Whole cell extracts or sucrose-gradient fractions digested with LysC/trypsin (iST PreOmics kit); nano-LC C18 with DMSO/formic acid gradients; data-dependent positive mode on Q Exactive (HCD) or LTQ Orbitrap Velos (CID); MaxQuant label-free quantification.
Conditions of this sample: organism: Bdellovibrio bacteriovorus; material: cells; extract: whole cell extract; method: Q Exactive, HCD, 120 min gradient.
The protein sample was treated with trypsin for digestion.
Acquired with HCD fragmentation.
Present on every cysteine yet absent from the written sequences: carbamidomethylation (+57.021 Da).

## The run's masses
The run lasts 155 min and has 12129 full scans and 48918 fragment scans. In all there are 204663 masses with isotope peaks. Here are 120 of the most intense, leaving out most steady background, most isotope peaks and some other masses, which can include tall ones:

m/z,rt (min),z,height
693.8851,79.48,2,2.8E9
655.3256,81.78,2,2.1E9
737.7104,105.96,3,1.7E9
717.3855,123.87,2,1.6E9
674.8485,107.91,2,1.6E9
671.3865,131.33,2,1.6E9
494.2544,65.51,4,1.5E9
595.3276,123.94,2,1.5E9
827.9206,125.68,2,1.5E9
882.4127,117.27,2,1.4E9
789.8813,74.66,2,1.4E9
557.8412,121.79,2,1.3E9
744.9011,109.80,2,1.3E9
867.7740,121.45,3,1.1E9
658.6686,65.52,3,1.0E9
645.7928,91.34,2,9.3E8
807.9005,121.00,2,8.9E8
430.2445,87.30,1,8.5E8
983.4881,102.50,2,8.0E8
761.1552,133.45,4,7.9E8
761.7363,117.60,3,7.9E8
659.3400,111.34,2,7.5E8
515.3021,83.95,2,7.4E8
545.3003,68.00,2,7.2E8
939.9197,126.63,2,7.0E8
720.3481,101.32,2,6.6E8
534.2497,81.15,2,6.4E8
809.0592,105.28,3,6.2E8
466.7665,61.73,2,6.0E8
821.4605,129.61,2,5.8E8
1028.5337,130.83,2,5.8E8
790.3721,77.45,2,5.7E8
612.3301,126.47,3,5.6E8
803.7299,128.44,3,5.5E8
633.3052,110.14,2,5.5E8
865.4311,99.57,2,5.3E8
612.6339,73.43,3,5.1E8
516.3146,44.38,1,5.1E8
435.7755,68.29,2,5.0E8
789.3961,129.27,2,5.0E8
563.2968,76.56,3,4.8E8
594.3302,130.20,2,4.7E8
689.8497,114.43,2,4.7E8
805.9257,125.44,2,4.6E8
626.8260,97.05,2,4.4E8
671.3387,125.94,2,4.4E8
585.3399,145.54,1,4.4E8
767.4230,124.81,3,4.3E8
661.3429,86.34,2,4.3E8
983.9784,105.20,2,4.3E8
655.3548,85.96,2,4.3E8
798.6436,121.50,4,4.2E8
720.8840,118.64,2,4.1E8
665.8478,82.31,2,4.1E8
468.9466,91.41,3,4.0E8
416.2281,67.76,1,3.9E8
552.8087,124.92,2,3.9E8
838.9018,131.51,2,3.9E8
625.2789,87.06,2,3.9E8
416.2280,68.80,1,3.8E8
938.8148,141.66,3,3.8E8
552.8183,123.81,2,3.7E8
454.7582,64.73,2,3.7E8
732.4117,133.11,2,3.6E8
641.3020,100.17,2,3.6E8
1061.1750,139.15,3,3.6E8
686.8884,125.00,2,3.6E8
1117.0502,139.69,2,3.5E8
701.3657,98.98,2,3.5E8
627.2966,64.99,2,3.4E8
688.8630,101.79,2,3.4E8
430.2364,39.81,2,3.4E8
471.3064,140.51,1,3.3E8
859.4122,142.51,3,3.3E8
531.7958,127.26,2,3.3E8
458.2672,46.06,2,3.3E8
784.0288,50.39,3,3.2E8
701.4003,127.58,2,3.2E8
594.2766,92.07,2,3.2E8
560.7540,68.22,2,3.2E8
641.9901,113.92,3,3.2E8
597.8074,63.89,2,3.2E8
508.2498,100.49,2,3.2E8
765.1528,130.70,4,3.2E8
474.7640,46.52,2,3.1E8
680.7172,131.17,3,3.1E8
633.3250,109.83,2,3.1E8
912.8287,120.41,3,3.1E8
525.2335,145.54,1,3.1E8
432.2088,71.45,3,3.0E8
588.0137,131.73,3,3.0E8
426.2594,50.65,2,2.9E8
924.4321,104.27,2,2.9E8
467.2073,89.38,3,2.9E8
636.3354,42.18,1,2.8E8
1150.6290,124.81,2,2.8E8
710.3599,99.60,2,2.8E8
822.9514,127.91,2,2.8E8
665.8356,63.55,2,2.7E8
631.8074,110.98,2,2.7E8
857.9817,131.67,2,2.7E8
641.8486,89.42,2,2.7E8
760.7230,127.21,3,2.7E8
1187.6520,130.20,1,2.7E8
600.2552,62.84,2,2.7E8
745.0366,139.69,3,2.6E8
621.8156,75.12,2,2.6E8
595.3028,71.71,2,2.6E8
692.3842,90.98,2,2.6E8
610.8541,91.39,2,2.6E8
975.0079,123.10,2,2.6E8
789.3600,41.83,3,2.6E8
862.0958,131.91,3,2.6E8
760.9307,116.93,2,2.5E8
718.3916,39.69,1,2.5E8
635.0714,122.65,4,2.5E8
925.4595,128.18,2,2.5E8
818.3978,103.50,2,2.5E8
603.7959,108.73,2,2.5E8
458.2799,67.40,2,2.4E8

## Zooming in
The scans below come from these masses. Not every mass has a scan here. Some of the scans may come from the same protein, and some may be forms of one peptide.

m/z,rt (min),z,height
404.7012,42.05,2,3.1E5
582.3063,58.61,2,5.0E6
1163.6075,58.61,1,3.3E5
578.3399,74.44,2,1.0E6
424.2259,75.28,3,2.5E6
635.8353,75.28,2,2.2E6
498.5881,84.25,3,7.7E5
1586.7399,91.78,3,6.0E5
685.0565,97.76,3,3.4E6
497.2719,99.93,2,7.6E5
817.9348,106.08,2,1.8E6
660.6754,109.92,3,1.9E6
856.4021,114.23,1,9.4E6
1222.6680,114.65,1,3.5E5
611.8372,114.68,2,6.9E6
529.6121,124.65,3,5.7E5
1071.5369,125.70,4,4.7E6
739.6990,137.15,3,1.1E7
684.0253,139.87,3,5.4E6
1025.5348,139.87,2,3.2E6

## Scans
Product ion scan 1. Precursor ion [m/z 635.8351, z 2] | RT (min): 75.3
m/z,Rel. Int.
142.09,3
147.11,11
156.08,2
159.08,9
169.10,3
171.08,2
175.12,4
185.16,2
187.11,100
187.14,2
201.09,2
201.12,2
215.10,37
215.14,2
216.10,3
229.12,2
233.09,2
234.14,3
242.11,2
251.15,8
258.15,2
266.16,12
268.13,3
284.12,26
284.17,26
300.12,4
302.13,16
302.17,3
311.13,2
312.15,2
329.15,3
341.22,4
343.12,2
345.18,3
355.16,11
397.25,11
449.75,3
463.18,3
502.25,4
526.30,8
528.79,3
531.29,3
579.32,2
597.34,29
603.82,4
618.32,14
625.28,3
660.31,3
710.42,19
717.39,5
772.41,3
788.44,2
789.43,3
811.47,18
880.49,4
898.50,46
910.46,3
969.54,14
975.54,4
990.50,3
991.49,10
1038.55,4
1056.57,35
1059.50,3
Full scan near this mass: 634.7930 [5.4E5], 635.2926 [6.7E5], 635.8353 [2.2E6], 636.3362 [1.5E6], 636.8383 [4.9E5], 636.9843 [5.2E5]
Sequences that fit:
* DVSASTLAELHK | very high
From: Geranyltranstransferase (yqiD, Q6MR95)
Interpreted peaks:
- y(1), 147.11
- int. SA, 159.08
- a(2), 187.11
- int. TL-CO, 187.14
- int. AE, 201.09
- b(2), 215.10
- int. TL, 215.14
- int. LH, 251.15
- int. VSA, 258.15
- y(2)-H2O, 266.16
- b(3)-H2O, 284.12
- y(2), 284.17
- b(3), 302.13
- int. VSAS, 345.18
- b(4)-H2O, 355.16
- y(3), 397.25
- y(8)++, 449.75
- y(4), 526.30
- y(10)++, 528.79
- y(5)-H2O, 579.32
- y(5), 597.34
- y(6), 710.42
- y(7), 811.47
- y(8)-H2O, 880.49
- y(8), 898.50
- y(9), 969.54
- y(10)-H2O, 1038.55
- y(10), 1056.57

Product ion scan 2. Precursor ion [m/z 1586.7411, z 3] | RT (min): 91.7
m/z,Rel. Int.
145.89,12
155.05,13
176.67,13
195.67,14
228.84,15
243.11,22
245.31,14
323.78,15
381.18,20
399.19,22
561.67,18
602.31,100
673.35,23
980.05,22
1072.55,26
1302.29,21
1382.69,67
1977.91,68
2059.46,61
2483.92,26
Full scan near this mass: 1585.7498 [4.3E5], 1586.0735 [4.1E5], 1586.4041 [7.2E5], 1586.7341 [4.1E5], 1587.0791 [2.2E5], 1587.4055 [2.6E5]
Sequences that fit: no confident match

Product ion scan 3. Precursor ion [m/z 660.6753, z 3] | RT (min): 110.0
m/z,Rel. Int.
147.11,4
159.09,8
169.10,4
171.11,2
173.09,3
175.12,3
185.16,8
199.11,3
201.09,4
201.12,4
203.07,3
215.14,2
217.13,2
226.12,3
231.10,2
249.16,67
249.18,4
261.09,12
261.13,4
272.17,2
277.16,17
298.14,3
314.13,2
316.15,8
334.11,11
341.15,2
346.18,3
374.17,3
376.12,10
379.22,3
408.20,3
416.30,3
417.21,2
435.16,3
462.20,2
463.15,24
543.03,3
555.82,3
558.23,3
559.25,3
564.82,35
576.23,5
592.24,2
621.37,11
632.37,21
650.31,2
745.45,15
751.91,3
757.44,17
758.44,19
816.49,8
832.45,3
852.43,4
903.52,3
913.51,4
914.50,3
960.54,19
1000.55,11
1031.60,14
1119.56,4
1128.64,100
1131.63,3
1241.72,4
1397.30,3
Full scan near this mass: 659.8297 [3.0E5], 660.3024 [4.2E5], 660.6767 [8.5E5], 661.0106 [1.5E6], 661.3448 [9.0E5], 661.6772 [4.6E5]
Sequences that fit:
* YLSDMELPAGSAISELRK | very high
From: Geranyltranstransferase (yqiD, Q6MR95)
Interpreted peaks:
- y(1), 147.11
- int. PA, 169.10
- int. LS, 201.12
- int. SD, 203.07
- int. PAG, 226.12
- a(2), 249.16
- int. ME, 261.09
- b(2), 277.16
- int. LSD-H2O, 298.14
- int. LSD, 316.15
- int. SDM, 334.11
- b(3)-H2O, 346.18
- int. MEL, 374.17
- int. DME, 376.12
- y(3), 416.30
- int. SDME, 463.15
- y(11)-H2O++, 555.82
- y(11)++, 564.82
- b(5)-H2O, 592.24
- y(12)++, 621.37
- y(5), 632.37
- y(6), 745.45
- y(7), 816.49
- y(16)++, 852.43
- y(8), 903.52
- y(9), 960.54
- y(10), 1031.60
- y(11), 1128.64
- y(12), 1241.72

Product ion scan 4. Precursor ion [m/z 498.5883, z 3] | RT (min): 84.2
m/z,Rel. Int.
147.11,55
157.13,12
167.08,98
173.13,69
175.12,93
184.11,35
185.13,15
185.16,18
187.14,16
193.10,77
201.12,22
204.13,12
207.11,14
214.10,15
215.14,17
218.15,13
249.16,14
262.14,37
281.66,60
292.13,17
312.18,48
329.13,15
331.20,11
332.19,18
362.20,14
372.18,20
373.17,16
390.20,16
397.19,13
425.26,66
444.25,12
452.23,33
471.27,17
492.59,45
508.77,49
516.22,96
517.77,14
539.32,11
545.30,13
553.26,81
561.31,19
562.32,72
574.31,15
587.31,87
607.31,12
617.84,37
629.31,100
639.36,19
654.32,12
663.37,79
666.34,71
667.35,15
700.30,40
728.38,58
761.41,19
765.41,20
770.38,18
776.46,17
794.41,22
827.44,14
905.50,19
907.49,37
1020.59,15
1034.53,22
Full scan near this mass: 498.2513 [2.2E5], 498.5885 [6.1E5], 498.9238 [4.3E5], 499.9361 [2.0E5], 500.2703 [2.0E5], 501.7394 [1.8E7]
Sequences that fit:
* QMSLEELTHLHR | very high
From: Geranyltranstransferase (yqiD, Q6MR95)
Interpreted peaks:
- y(1), 175.12
- y(4)++, 281.66
- y(2), 312.18
- b(3)-H2O, 329.13
- y(5)++, 332.19
- y(3), 425.26
- y(7)-H2O++, 444.25
- p-H2O+++, 492.59
- y(8)-H2O++, 508.77
- y(8)++, 517.77
- y(4)-NH3, 545.30
- y(4), 562.32
- y(9)++, 574.31
- y(10)++, 617.84
- y(5), 663.37
- b(6)-H2O, 700.30
- y(6), 776.46
- y(7), 905.50
- y(8), 1034.53

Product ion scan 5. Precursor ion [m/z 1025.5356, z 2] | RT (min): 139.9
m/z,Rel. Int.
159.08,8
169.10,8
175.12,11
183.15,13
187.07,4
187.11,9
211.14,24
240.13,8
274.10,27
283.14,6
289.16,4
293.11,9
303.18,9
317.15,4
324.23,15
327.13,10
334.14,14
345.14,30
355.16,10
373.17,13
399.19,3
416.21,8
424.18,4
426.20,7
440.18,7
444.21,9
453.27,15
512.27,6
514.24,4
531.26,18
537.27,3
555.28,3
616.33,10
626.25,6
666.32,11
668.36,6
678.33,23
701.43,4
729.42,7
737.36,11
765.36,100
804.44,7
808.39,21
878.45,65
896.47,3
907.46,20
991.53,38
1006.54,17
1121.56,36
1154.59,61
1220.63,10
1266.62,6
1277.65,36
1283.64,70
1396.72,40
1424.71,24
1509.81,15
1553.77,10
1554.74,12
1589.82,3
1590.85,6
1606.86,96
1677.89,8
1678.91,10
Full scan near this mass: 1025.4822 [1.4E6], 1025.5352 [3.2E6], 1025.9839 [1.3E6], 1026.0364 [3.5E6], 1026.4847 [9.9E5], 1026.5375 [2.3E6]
Sequences that fit:
* VSADAPLLEYLISFNQNR | very high
From: Geranyltranstransferase (yqiD, Q6MR95)
Interpreted peaks:
- int. SA, 159.08
- b(2)-H2O, 169.10
- y(1), 175.12
- int. PL-CO, 183.15
- int. AD, 187.07
- b(2), 187.11
- int. PL, 211.14
- b(3)-H2O, 240.13
- int. SAD, 274.10
- y(2), 289.16
- int. EY, 293.11
- int. PLL, 324.23
- int. SADA, 345.14
- b(4)-H2O, 355.16
- b(4), 373.17
- a(5), 416.21
- b(5)-H2O, 426.20
- b(5), 444.21
- int. PLLE, 453.27
- y(4)-NH3, 514.24
- y(4), 531.26
- int. PLLEY, 616.33
- y(5), 678.33
- int. PLLEYL, 729.42
- y(6), 765.36
- y(7), 878.45
- b(9), 896.47
- y(8), 991.53
- y(9), 1154.59
- y(10)-NH3, 1266.62
- y(10), 1283.64
- y(11), 1396.72
- y(12), 1509.81
- y(13)-NH3, 1589.82
- y(13), 1606.86
- y(14), 1677.89
- y(14) isotope, 1678.91

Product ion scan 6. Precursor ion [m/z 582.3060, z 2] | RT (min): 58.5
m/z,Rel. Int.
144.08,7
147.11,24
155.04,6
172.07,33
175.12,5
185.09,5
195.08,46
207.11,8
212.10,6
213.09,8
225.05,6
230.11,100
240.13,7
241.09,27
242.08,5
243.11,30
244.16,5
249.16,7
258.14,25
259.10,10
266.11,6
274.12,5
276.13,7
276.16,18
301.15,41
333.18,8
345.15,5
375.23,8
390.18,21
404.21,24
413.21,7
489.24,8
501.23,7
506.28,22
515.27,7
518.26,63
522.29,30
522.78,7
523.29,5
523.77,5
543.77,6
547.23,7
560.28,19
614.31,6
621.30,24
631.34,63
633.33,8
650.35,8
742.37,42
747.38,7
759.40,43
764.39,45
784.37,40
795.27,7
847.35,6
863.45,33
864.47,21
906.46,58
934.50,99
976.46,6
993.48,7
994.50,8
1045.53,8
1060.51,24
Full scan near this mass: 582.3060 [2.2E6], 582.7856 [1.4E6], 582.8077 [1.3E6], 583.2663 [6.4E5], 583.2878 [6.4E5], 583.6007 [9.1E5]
Sequences that fit:
* TQAVNQFVEK | very high
From: Geranyltranstransferase (yqiD, Q6MR95)
Interpreted peaks:
- y(1), 147.11
- b(2)-H2O, 212.10
- b(2)-NH3, 213.09
- b(2), 230.11
- y(2)-H2O, 258.14
- y(2), 276.16
- b(3), 301.15
- y(3), 375.23
- int. NQF, 390.18
- int. QAVN, 413.21
- int. VNQF, 489.24
- y(4), 522.29
- y(9)-H2O++, 522.78
- y(5)-NH3, 633.33
- y(5), 650.35
- y(6)-NH3, 747.38
- y(6), 764.39
- y(7), 863.45
- y(8), 934.50
- y(9)-NH3, 1045.53

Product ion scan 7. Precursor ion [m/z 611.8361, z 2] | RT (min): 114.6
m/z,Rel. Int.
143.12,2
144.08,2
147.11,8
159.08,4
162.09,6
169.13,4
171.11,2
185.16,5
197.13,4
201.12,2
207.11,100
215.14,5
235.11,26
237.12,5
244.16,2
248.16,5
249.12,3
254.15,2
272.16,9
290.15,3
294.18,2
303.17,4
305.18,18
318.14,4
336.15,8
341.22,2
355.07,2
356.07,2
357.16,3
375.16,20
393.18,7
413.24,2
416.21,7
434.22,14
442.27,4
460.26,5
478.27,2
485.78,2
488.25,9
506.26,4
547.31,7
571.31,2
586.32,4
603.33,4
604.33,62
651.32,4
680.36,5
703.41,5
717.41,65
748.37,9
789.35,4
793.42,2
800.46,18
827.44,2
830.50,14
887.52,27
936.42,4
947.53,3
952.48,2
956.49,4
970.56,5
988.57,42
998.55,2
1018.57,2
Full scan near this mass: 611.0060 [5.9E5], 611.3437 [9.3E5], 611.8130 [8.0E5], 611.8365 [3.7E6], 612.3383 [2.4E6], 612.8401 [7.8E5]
Sequences that fit:
* SFTGILGLEGTK | very high
From: Geranyltranstransferase (yqiD, Q6MR95)
Interpreted peaks:
- int. GI-CO, 143.12
- y(1), 147.11
- int. TG, 159.08
- int. GI, 171.11
- a(2), 207.11
- b(2), 235.11
- y(2), 248.16
- int. FT, 249.12
- int. TGI-H2O, 254.15
- int. TGI, 272.16
- y(3), 305.18
- b(3)-H2O, 318.14
- b(3), 336.15
- int. GILG, 341.22
- b(4)-H2O, 375.16
- b(4), 393.18
- int. LGLE, 413.24
- y(4)-H2O, 416.21
- y(4), 434.22
- a(5), 478.27
- y(10)-H2O++, 485.78
- b(5)-H2O, 488.25
- b(5), 506.26
- y(5), 547.31
- y(6)-H2O, 586.32
- p-NH3++, 603.33
- y(6), 604.33
- y(7), 717.41
- y(8), 830.50
- y(9), 887.52
- y(10)-H2O, 970.56
- y(10), 988.57

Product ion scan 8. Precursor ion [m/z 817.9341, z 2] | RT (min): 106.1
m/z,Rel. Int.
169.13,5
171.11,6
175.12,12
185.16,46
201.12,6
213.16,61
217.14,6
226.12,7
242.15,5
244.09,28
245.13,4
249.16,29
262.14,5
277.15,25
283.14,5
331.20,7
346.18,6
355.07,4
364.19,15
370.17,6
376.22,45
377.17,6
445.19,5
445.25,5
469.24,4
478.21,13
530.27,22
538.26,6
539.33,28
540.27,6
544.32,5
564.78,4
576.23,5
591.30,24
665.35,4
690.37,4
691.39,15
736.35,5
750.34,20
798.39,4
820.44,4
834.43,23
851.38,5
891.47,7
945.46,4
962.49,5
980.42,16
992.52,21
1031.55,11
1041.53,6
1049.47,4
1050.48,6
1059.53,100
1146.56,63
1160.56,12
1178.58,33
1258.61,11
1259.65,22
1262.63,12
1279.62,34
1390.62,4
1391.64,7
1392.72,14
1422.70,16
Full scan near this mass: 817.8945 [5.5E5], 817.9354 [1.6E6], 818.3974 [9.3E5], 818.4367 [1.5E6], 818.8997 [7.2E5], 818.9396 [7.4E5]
Sequences that fit:
* VIYLSPQGSVLTDDK | very high
From: tRNA (guanine-N(1)-)-methyltransferase (trmD, Q6ML97)
Interpreted peaks:
- a(2), 185.16
- int. LS, 201.12
- b(2), 213.16
- int. PQ, 226.12
- int. IY-CO, 249.16
- y(2), 262.14
- int. IY, 277.15
- int. PQG, 283.14
- int. YLS-H2O, 346.18
- int. YLS, 364.19
- int. SPQG, 370.17
- b(3), 376.22
- y(3), 377.17
- int. LTDD, 445.19
- int. PQGSV, 469.24
- y(4), 478.21
- y(10)++, 530.27
- y(11)-H2O++, 564.78
- y(5), 591.30
- y(6), 690.37
- y(8), 834.43
- y(10), 1059.53
- y(11), 1146.56
- y(12), 1259.65
- y(13), 1422.70

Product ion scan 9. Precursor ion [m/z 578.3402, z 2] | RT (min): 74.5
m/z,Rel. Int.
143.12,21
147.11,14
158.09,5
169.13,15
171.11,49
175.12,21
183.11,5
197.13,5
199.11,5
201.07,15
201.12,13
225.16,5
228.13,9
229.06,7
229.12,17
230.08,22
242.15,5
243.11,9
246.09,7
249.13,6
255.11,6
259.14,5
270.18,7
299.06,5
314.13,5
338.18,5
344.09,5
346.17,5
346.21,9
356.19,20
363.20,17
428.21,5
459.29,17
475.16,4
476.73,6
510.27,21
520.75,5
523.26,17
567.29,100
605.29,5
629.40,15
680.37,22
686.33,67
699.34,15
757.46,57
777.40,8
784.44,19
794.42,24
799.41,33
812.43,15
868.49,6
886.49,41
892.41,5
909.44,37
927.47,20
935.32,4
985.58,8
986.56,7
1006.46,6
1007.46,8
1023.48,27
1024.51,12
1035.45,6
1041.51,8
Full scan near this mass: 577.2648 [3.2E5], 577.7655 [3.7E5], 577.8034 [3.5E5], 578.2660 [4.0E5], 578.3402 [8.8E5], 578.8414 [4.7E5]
Sequences that fit:
* VAVEGAAVIAGAK | very high
From: Geranyltranstransferase (yqiD, Q6MR95)
Interpreted peaks:
- a(2), 143.12
- y(1), 147.11
- b(2), 171.11
- y(2)-NH3, 201.12
- int. AAV, 242.15
- b(3), 270.18
- y(4), 346.21
- y(5), 459.29
- y(7), 629.40
- y(9), 757.46
- y(10)-H2O, 868.49
- y(10), 886.49
- y(11), 985.58

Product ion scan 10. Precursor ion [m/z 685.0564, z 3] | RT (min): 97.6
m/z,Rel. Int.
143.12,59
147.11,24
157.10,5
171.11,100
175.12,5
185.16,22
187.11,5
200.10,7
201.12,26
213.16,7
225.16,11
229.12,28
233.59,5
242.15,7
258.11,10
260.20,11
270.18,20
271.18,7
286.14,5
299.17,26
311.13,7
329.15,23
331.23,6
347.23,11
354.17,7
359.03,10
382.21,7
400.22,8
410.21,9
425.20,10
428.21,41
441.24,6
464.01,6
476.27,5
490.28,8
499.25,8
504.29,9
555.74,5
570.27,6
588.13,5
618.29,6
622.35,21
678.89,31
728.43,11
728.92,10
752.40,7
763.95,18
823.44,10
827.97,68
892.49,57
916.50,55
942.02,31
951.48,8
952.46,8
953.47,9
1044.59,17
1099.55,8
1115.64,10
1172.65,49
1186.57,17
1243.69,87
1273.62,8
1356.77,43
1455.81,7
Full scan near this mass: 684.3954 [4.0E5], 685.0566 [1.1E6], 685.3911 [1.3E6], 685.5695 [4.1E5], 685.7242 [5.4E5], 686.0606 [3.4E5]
Relative to scan 9, the neutral mass is about 897.48 Da heavier. The peaks in common include that scan's b(2), b(3) and y(1). Shifted by that mass: scan 9's y(4) to 1243.69 (y(12) here), y(5) to 1356.77 (y(13) here).
Sequences that fit:
* VAVEGAAVIAGAKPTEIESLK | very high
From: Geranyltranstransferase (yqiD, Q6MR95)
Interpreted peaks:
- a(2), 143.12
- y(1), 147.11
- b(2), 171.11
- int. VI-CO, 185.16
- int. GAA, 200.10
- int. SL, 201.12
- int. VI, 213.16
- int. VE, 229.12
- int. AAV, 242.15
- int. EGA, 258.11
- y(2), 260.20
- b(3), 270.18
- int. VEG, 286.14
- int. GAAV, 299.17
- int. EGAA, 329.15
- y(3), 347.23
- y(4), 476.27
- int. PTEIE, 570.27
- y(12)++, 622.35
- y(13)++, 678.89
- y(14)++, 728.43
- y(15)++, 763.95
- y(17)++, 827.97
- y(18)++, 892.49
- y(8), 916.50
- y(19)++, 942.02
- y(9), 1044.59
- y(10), 1115.64
- y(11), 1172.65
- y(12), 1243.69
- y(13), 1356.77

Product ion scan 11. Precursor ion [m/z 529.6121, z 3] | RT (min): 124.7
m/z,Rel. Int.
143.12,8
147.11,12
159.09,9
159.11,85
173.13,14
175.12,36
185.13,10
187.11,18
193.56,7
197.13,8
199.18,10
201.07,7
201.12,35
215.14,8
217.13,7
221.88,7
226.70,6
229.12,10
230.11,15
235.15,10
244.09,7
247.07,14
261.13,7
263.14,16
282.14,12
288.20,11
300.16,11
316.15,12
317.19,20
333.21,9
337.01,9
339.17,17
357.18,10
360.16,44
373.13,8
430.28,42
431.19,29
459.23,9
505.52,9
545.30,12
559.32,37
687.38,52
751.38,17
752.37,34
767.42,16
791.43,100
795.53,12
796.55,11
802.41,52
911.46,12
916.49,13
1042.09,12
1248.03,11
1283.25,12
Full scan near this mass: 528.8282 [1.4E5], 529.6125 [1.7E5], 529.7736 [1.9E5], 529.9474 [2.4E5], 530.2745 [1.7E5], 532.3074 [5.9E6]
Sequences that fit:
* MDLAIQIDQEIAAR | high
* MDLAIQLDQEIAAR | very low
Leucine and isoleucine cannot be told apart here.
From: Geranyltranstransferase (yqiD, Q6MR95)
Interpreted peaks (best match):
- y(1), 175.12
- b(2), 247.07
- int. DLA, 300.16
- y(3), 317.19
- int. QID, 357.18
- b(3), 360.16
- int. DQE, 373.13
- y(4), 430.28
- b(4), 431.19
- y(5), 559.32
- y(6), 687.38
- b(7)-H2O, 767.42
- y(7), 802.41

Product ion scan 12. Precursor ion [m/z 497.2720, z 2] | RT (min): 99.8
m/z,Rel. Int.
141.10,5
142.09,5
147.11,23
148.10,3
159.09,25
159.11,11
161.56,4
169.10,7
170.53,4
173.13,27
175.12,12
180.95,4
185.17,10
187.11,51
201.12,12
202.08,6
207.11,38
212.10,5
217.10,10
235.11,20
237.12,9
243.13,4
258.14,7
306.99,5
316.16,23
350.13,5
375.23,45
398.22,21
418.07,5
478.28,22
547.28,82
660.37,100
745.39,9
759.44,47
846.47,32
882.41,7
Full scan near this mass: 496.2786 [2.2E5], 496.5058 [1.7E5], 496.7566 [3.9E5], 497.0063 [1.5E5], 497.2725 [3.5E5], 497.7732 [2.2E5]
Sequences that fit:
* FSVIGDLSR | very high
From: Isoprenyl transferase (uppS, Q6MGY4)
Interpreted peaks:
- int. SV-CO, 159.11
- int. SV-H2O, 169.10
- int. LS-CO, 173.13
- y(1), 175.12
- int. SV, 187.11
- int. LS, 201.12
- a(2), 207.11
- b(2)-H2O, 217.10
- b(2), 235.11
- y(4)-NH3++, 237.12
- b(3)-H2O, 316.16
- y(3), 375.23
- y(5), 547.28
- y(6), 660.37
- y(7), 759.44
- y(8), 846.47

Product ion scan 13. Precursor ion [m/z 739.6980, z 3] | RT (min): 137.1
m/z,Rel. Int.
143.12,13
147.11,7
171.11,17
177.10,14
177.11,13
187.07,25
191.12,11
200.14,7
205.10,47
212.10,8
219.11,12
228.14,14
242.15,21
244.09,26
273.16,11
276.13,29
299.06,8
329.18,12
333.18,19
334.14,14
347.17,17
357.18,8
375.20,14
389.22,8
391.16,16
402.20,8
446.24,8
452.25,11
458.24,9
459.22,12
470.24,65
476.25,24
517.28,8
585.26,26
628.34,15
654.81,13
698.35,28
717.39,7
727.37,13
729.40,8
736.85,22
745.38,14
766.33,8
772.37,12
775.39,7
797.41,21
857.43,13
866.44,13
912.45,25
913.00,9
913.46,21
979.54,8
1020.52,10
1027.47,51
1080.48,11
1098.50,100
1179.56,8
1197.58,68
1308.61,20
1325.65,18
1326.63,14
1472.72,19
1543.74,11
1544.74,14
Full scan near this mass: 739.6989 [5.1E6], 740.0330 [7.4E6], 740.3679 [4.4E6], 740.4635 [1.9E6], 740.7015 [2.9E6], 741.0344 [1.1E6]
Sequences that fit:
* FGEGLGLAFQVADDVLDHGEK | very high
From: Geranyltranstransferase (yqiD, Q6MR95)
Interpreted peaks:
- int. GL-CO, 143.12
- y(1), 147.11
- int. GL, 171.11
- a(2), 177.10
- int. GE, 187.07
- int. AF-CO, 191.12
- int. QV-CO, 200.14
- b(2), 205.10
- int. AF, 219.11
- int. QV, 228.14
- int. GLA, 242.15
- int. GEG, 244.09
- int. FQ, 276.13
- y(3), 333.18
- b(3), 334.14
- int. AFQ, 347.17
- int. GEGL, 357.18
- int. FQV, 375.20
- int. GLAF, 389.22
- b(4), 391.16
- int. AFQV, 446.24
- y(4), 470.24
- y(5), 585.26
- y(12)-NH3++, 654.81
- y(6), 698.35
- a(8), 717.39
- b(8)-H2O, 727.37
- y(13)++, 736.85
- b(8), 745.38
- y(14)++, 772.37
- y(7), 797.41
- y(16)++, 857.43
- y(8), 912.45
- b(10), 1020.52
- y(9), 1027.47
- y(10)-H2O, 1080.48
- y(10), 1098.50
- y(11)-H2O, 1179.56
- y(11), 1197.58
- y(12)-NH3, 1308.61
- y(12), 1325.65
- y(13), 1472.72
- y(14), 1543.74
- y(14) isotope, 1544.74

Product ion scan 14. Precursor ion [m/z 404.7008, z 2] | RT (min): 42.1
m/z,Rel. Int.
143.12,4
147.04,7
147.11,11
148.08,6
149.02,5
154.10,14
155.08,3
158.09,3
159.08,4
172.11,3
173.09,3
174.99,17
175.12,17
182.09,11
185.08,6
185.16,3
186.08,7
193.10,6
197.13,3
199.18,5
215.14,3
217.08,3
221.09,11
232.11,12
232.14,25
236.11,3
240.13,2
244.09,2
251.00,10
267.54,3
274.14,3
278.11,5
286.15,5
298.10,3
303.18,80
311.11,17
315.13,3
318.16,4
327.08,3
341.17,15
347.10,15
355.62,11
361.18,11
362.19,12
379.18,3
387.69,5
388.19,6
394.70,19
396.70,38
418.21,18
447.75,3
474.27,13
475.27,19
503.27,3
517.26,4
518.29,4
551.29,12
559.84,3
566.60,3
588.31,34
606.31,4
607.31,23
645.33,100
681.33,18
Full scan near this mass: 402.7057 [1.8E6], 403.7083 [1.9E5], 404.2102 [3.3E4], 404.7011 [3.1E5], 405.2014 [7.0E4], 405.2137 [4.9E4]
Sequences that fit:
* YGGIDQR | very high
From: tRNA (guanine-N(1)-)-methyltransferase (trmD, Q6ML97)
Interpreted peaks:
- y(1)-NH3, 158.09
- y(1), 175.12
- a(2), 193.10
- b(2), 221.09
- b(3), 278.11
- y(2)-NH3, 286.15
- y(2), 303.18
- y(3), 418.21
- y(5), 588.31
- y(6), 645.33

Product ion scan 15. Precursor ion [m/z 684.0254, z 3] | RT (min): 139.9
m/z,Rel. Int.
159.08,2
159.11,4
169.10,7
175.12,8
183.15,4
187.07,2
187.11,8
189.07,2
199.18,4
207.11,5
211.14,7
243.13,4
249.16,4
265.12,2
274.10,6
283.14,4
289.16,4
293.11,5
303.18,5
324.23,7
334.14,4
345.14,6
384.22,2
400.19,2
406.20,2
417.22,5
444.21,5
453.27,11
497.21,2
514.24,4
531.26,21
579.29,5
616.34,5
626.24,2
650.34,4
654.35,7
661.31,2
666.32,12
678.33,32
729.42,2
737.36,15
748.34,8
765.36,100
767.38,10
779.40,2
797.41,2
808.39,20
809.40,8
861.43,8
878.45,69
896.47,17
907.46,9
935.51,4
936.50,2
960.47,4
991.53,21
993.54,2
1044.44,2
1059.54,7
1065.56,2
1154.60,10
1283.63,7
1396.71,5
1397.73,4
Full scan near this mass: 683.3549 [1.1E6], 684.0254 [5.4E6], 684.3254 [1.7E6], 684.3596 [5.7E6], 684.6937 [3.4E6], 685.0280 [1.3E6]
Same neutral mass as scan 5, in a different charge state and at about the same time. Shared peaks include that scan's y(4), y(5), y(6), y(7), y(8), y(9), y(10) and y(11).
Sequences that fit:
* VSADAPLLEYLISFNQNR | very high
From: Geranyltranstransferase (yqiD, Q6MR95)
Interpreted peaks:
- int. SA, 159.08
- a(2), 159.11
- b(2)-H2O, 169.10
- y(1), 175.12
- int. PL-CO, 183.15
- int. AD, 187.07
- b(2), 187.11
- int. PL, 211.14
- int. LE, 243.13
- int. EY-CO, 265.12
- int. SAD, 274.10
- y(2), 289.16
- int. EY, 293.11
- int. PLL, 324.23
- int. SADA, 345.14
- y(3)-NH3, 400.19
- int. LEY, 406.20
- y(3), 417.22
- b(5), 444.21
- int. PLLE, 453.27
- y(4)-NH3, 514.24
- y(4), 531.26
- int. PLLEY, 616.34
- b(7), 654.35
- y(5)-NH3, 661.31
- y(5), 678.33
- int. PLLEYL, 729.42
- y(6)-NH3, 748.34
- y(6), 765.36
- y(7)-NH3, 861.43
- y(7), 878.45
- b(9), 896.47
- y(8), 991.53
- b(10), 1059.54
- y(9), 1154.60
- y(10), 1283.63
- y(11), 1396.71

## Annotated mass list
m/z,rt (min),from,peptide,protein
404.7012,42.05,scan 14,YGGIDQR,trmD
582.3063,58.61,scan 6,TQAVNQFVEK,yqiD
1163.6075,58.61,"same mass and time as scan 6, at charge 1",TQAVNQFVEK,yqiD
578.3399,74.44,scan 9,VAVEGAAVIAGAK,yqiD
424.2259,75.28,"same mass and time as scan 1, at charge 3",DVSASTLAELHK,yqiD
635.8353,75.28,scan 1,DVSASTLAELHK,yqiD
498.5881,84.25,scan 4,QMSLEELTHLHR,yqiD
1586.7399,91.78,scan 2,unlabelled,-
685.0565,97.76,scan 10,VAVEGAAVIAGAKPTEIESLK,yqiD
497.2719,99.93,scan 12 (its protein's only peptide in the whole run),FSVIGDLSR,uppS (rests on one peptide)
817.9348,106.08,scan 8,VIYLSPQGSVLTDDK,trmD
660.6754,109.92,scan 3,YLSDMELPAGSAISELRK,yqiD
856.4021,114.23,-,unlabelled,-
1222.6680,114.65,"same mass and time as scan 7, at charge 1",SFTGILGLEGTK,yqiD
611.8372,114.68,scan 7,SFTGILGLEGTK,yqiD
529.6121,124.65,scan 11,MDLAIQIDQEIAAR,yqiD
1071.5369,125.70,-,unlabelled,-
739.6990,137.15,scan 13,FGEGLGLAFQVADDVLDHGEK,yqiD
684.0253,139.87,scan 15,VSADAPLLEYLISFNQNR,yqiD
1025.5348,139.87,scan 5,VSADAPLLEYLISFNQNR,yqiD

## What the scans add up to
- Scans 1, 3, 4, 5, 6, 7, 9, 10, 11, 13 and 15: 10 peptides of Geranyltranstransferase (yqiD, Q6MR95). These scans cover residues 1-42, 174-185, 194-214, 216-236, 242-253 and 258-287 of its 289 residues.
- Scans 8 and 14: 2 peptides of tRNA (guanine-N(1)-)-methyltransferase (trmD, Q6ML97). These scans cover residues 82-96 and 113-119 of its 275 residues.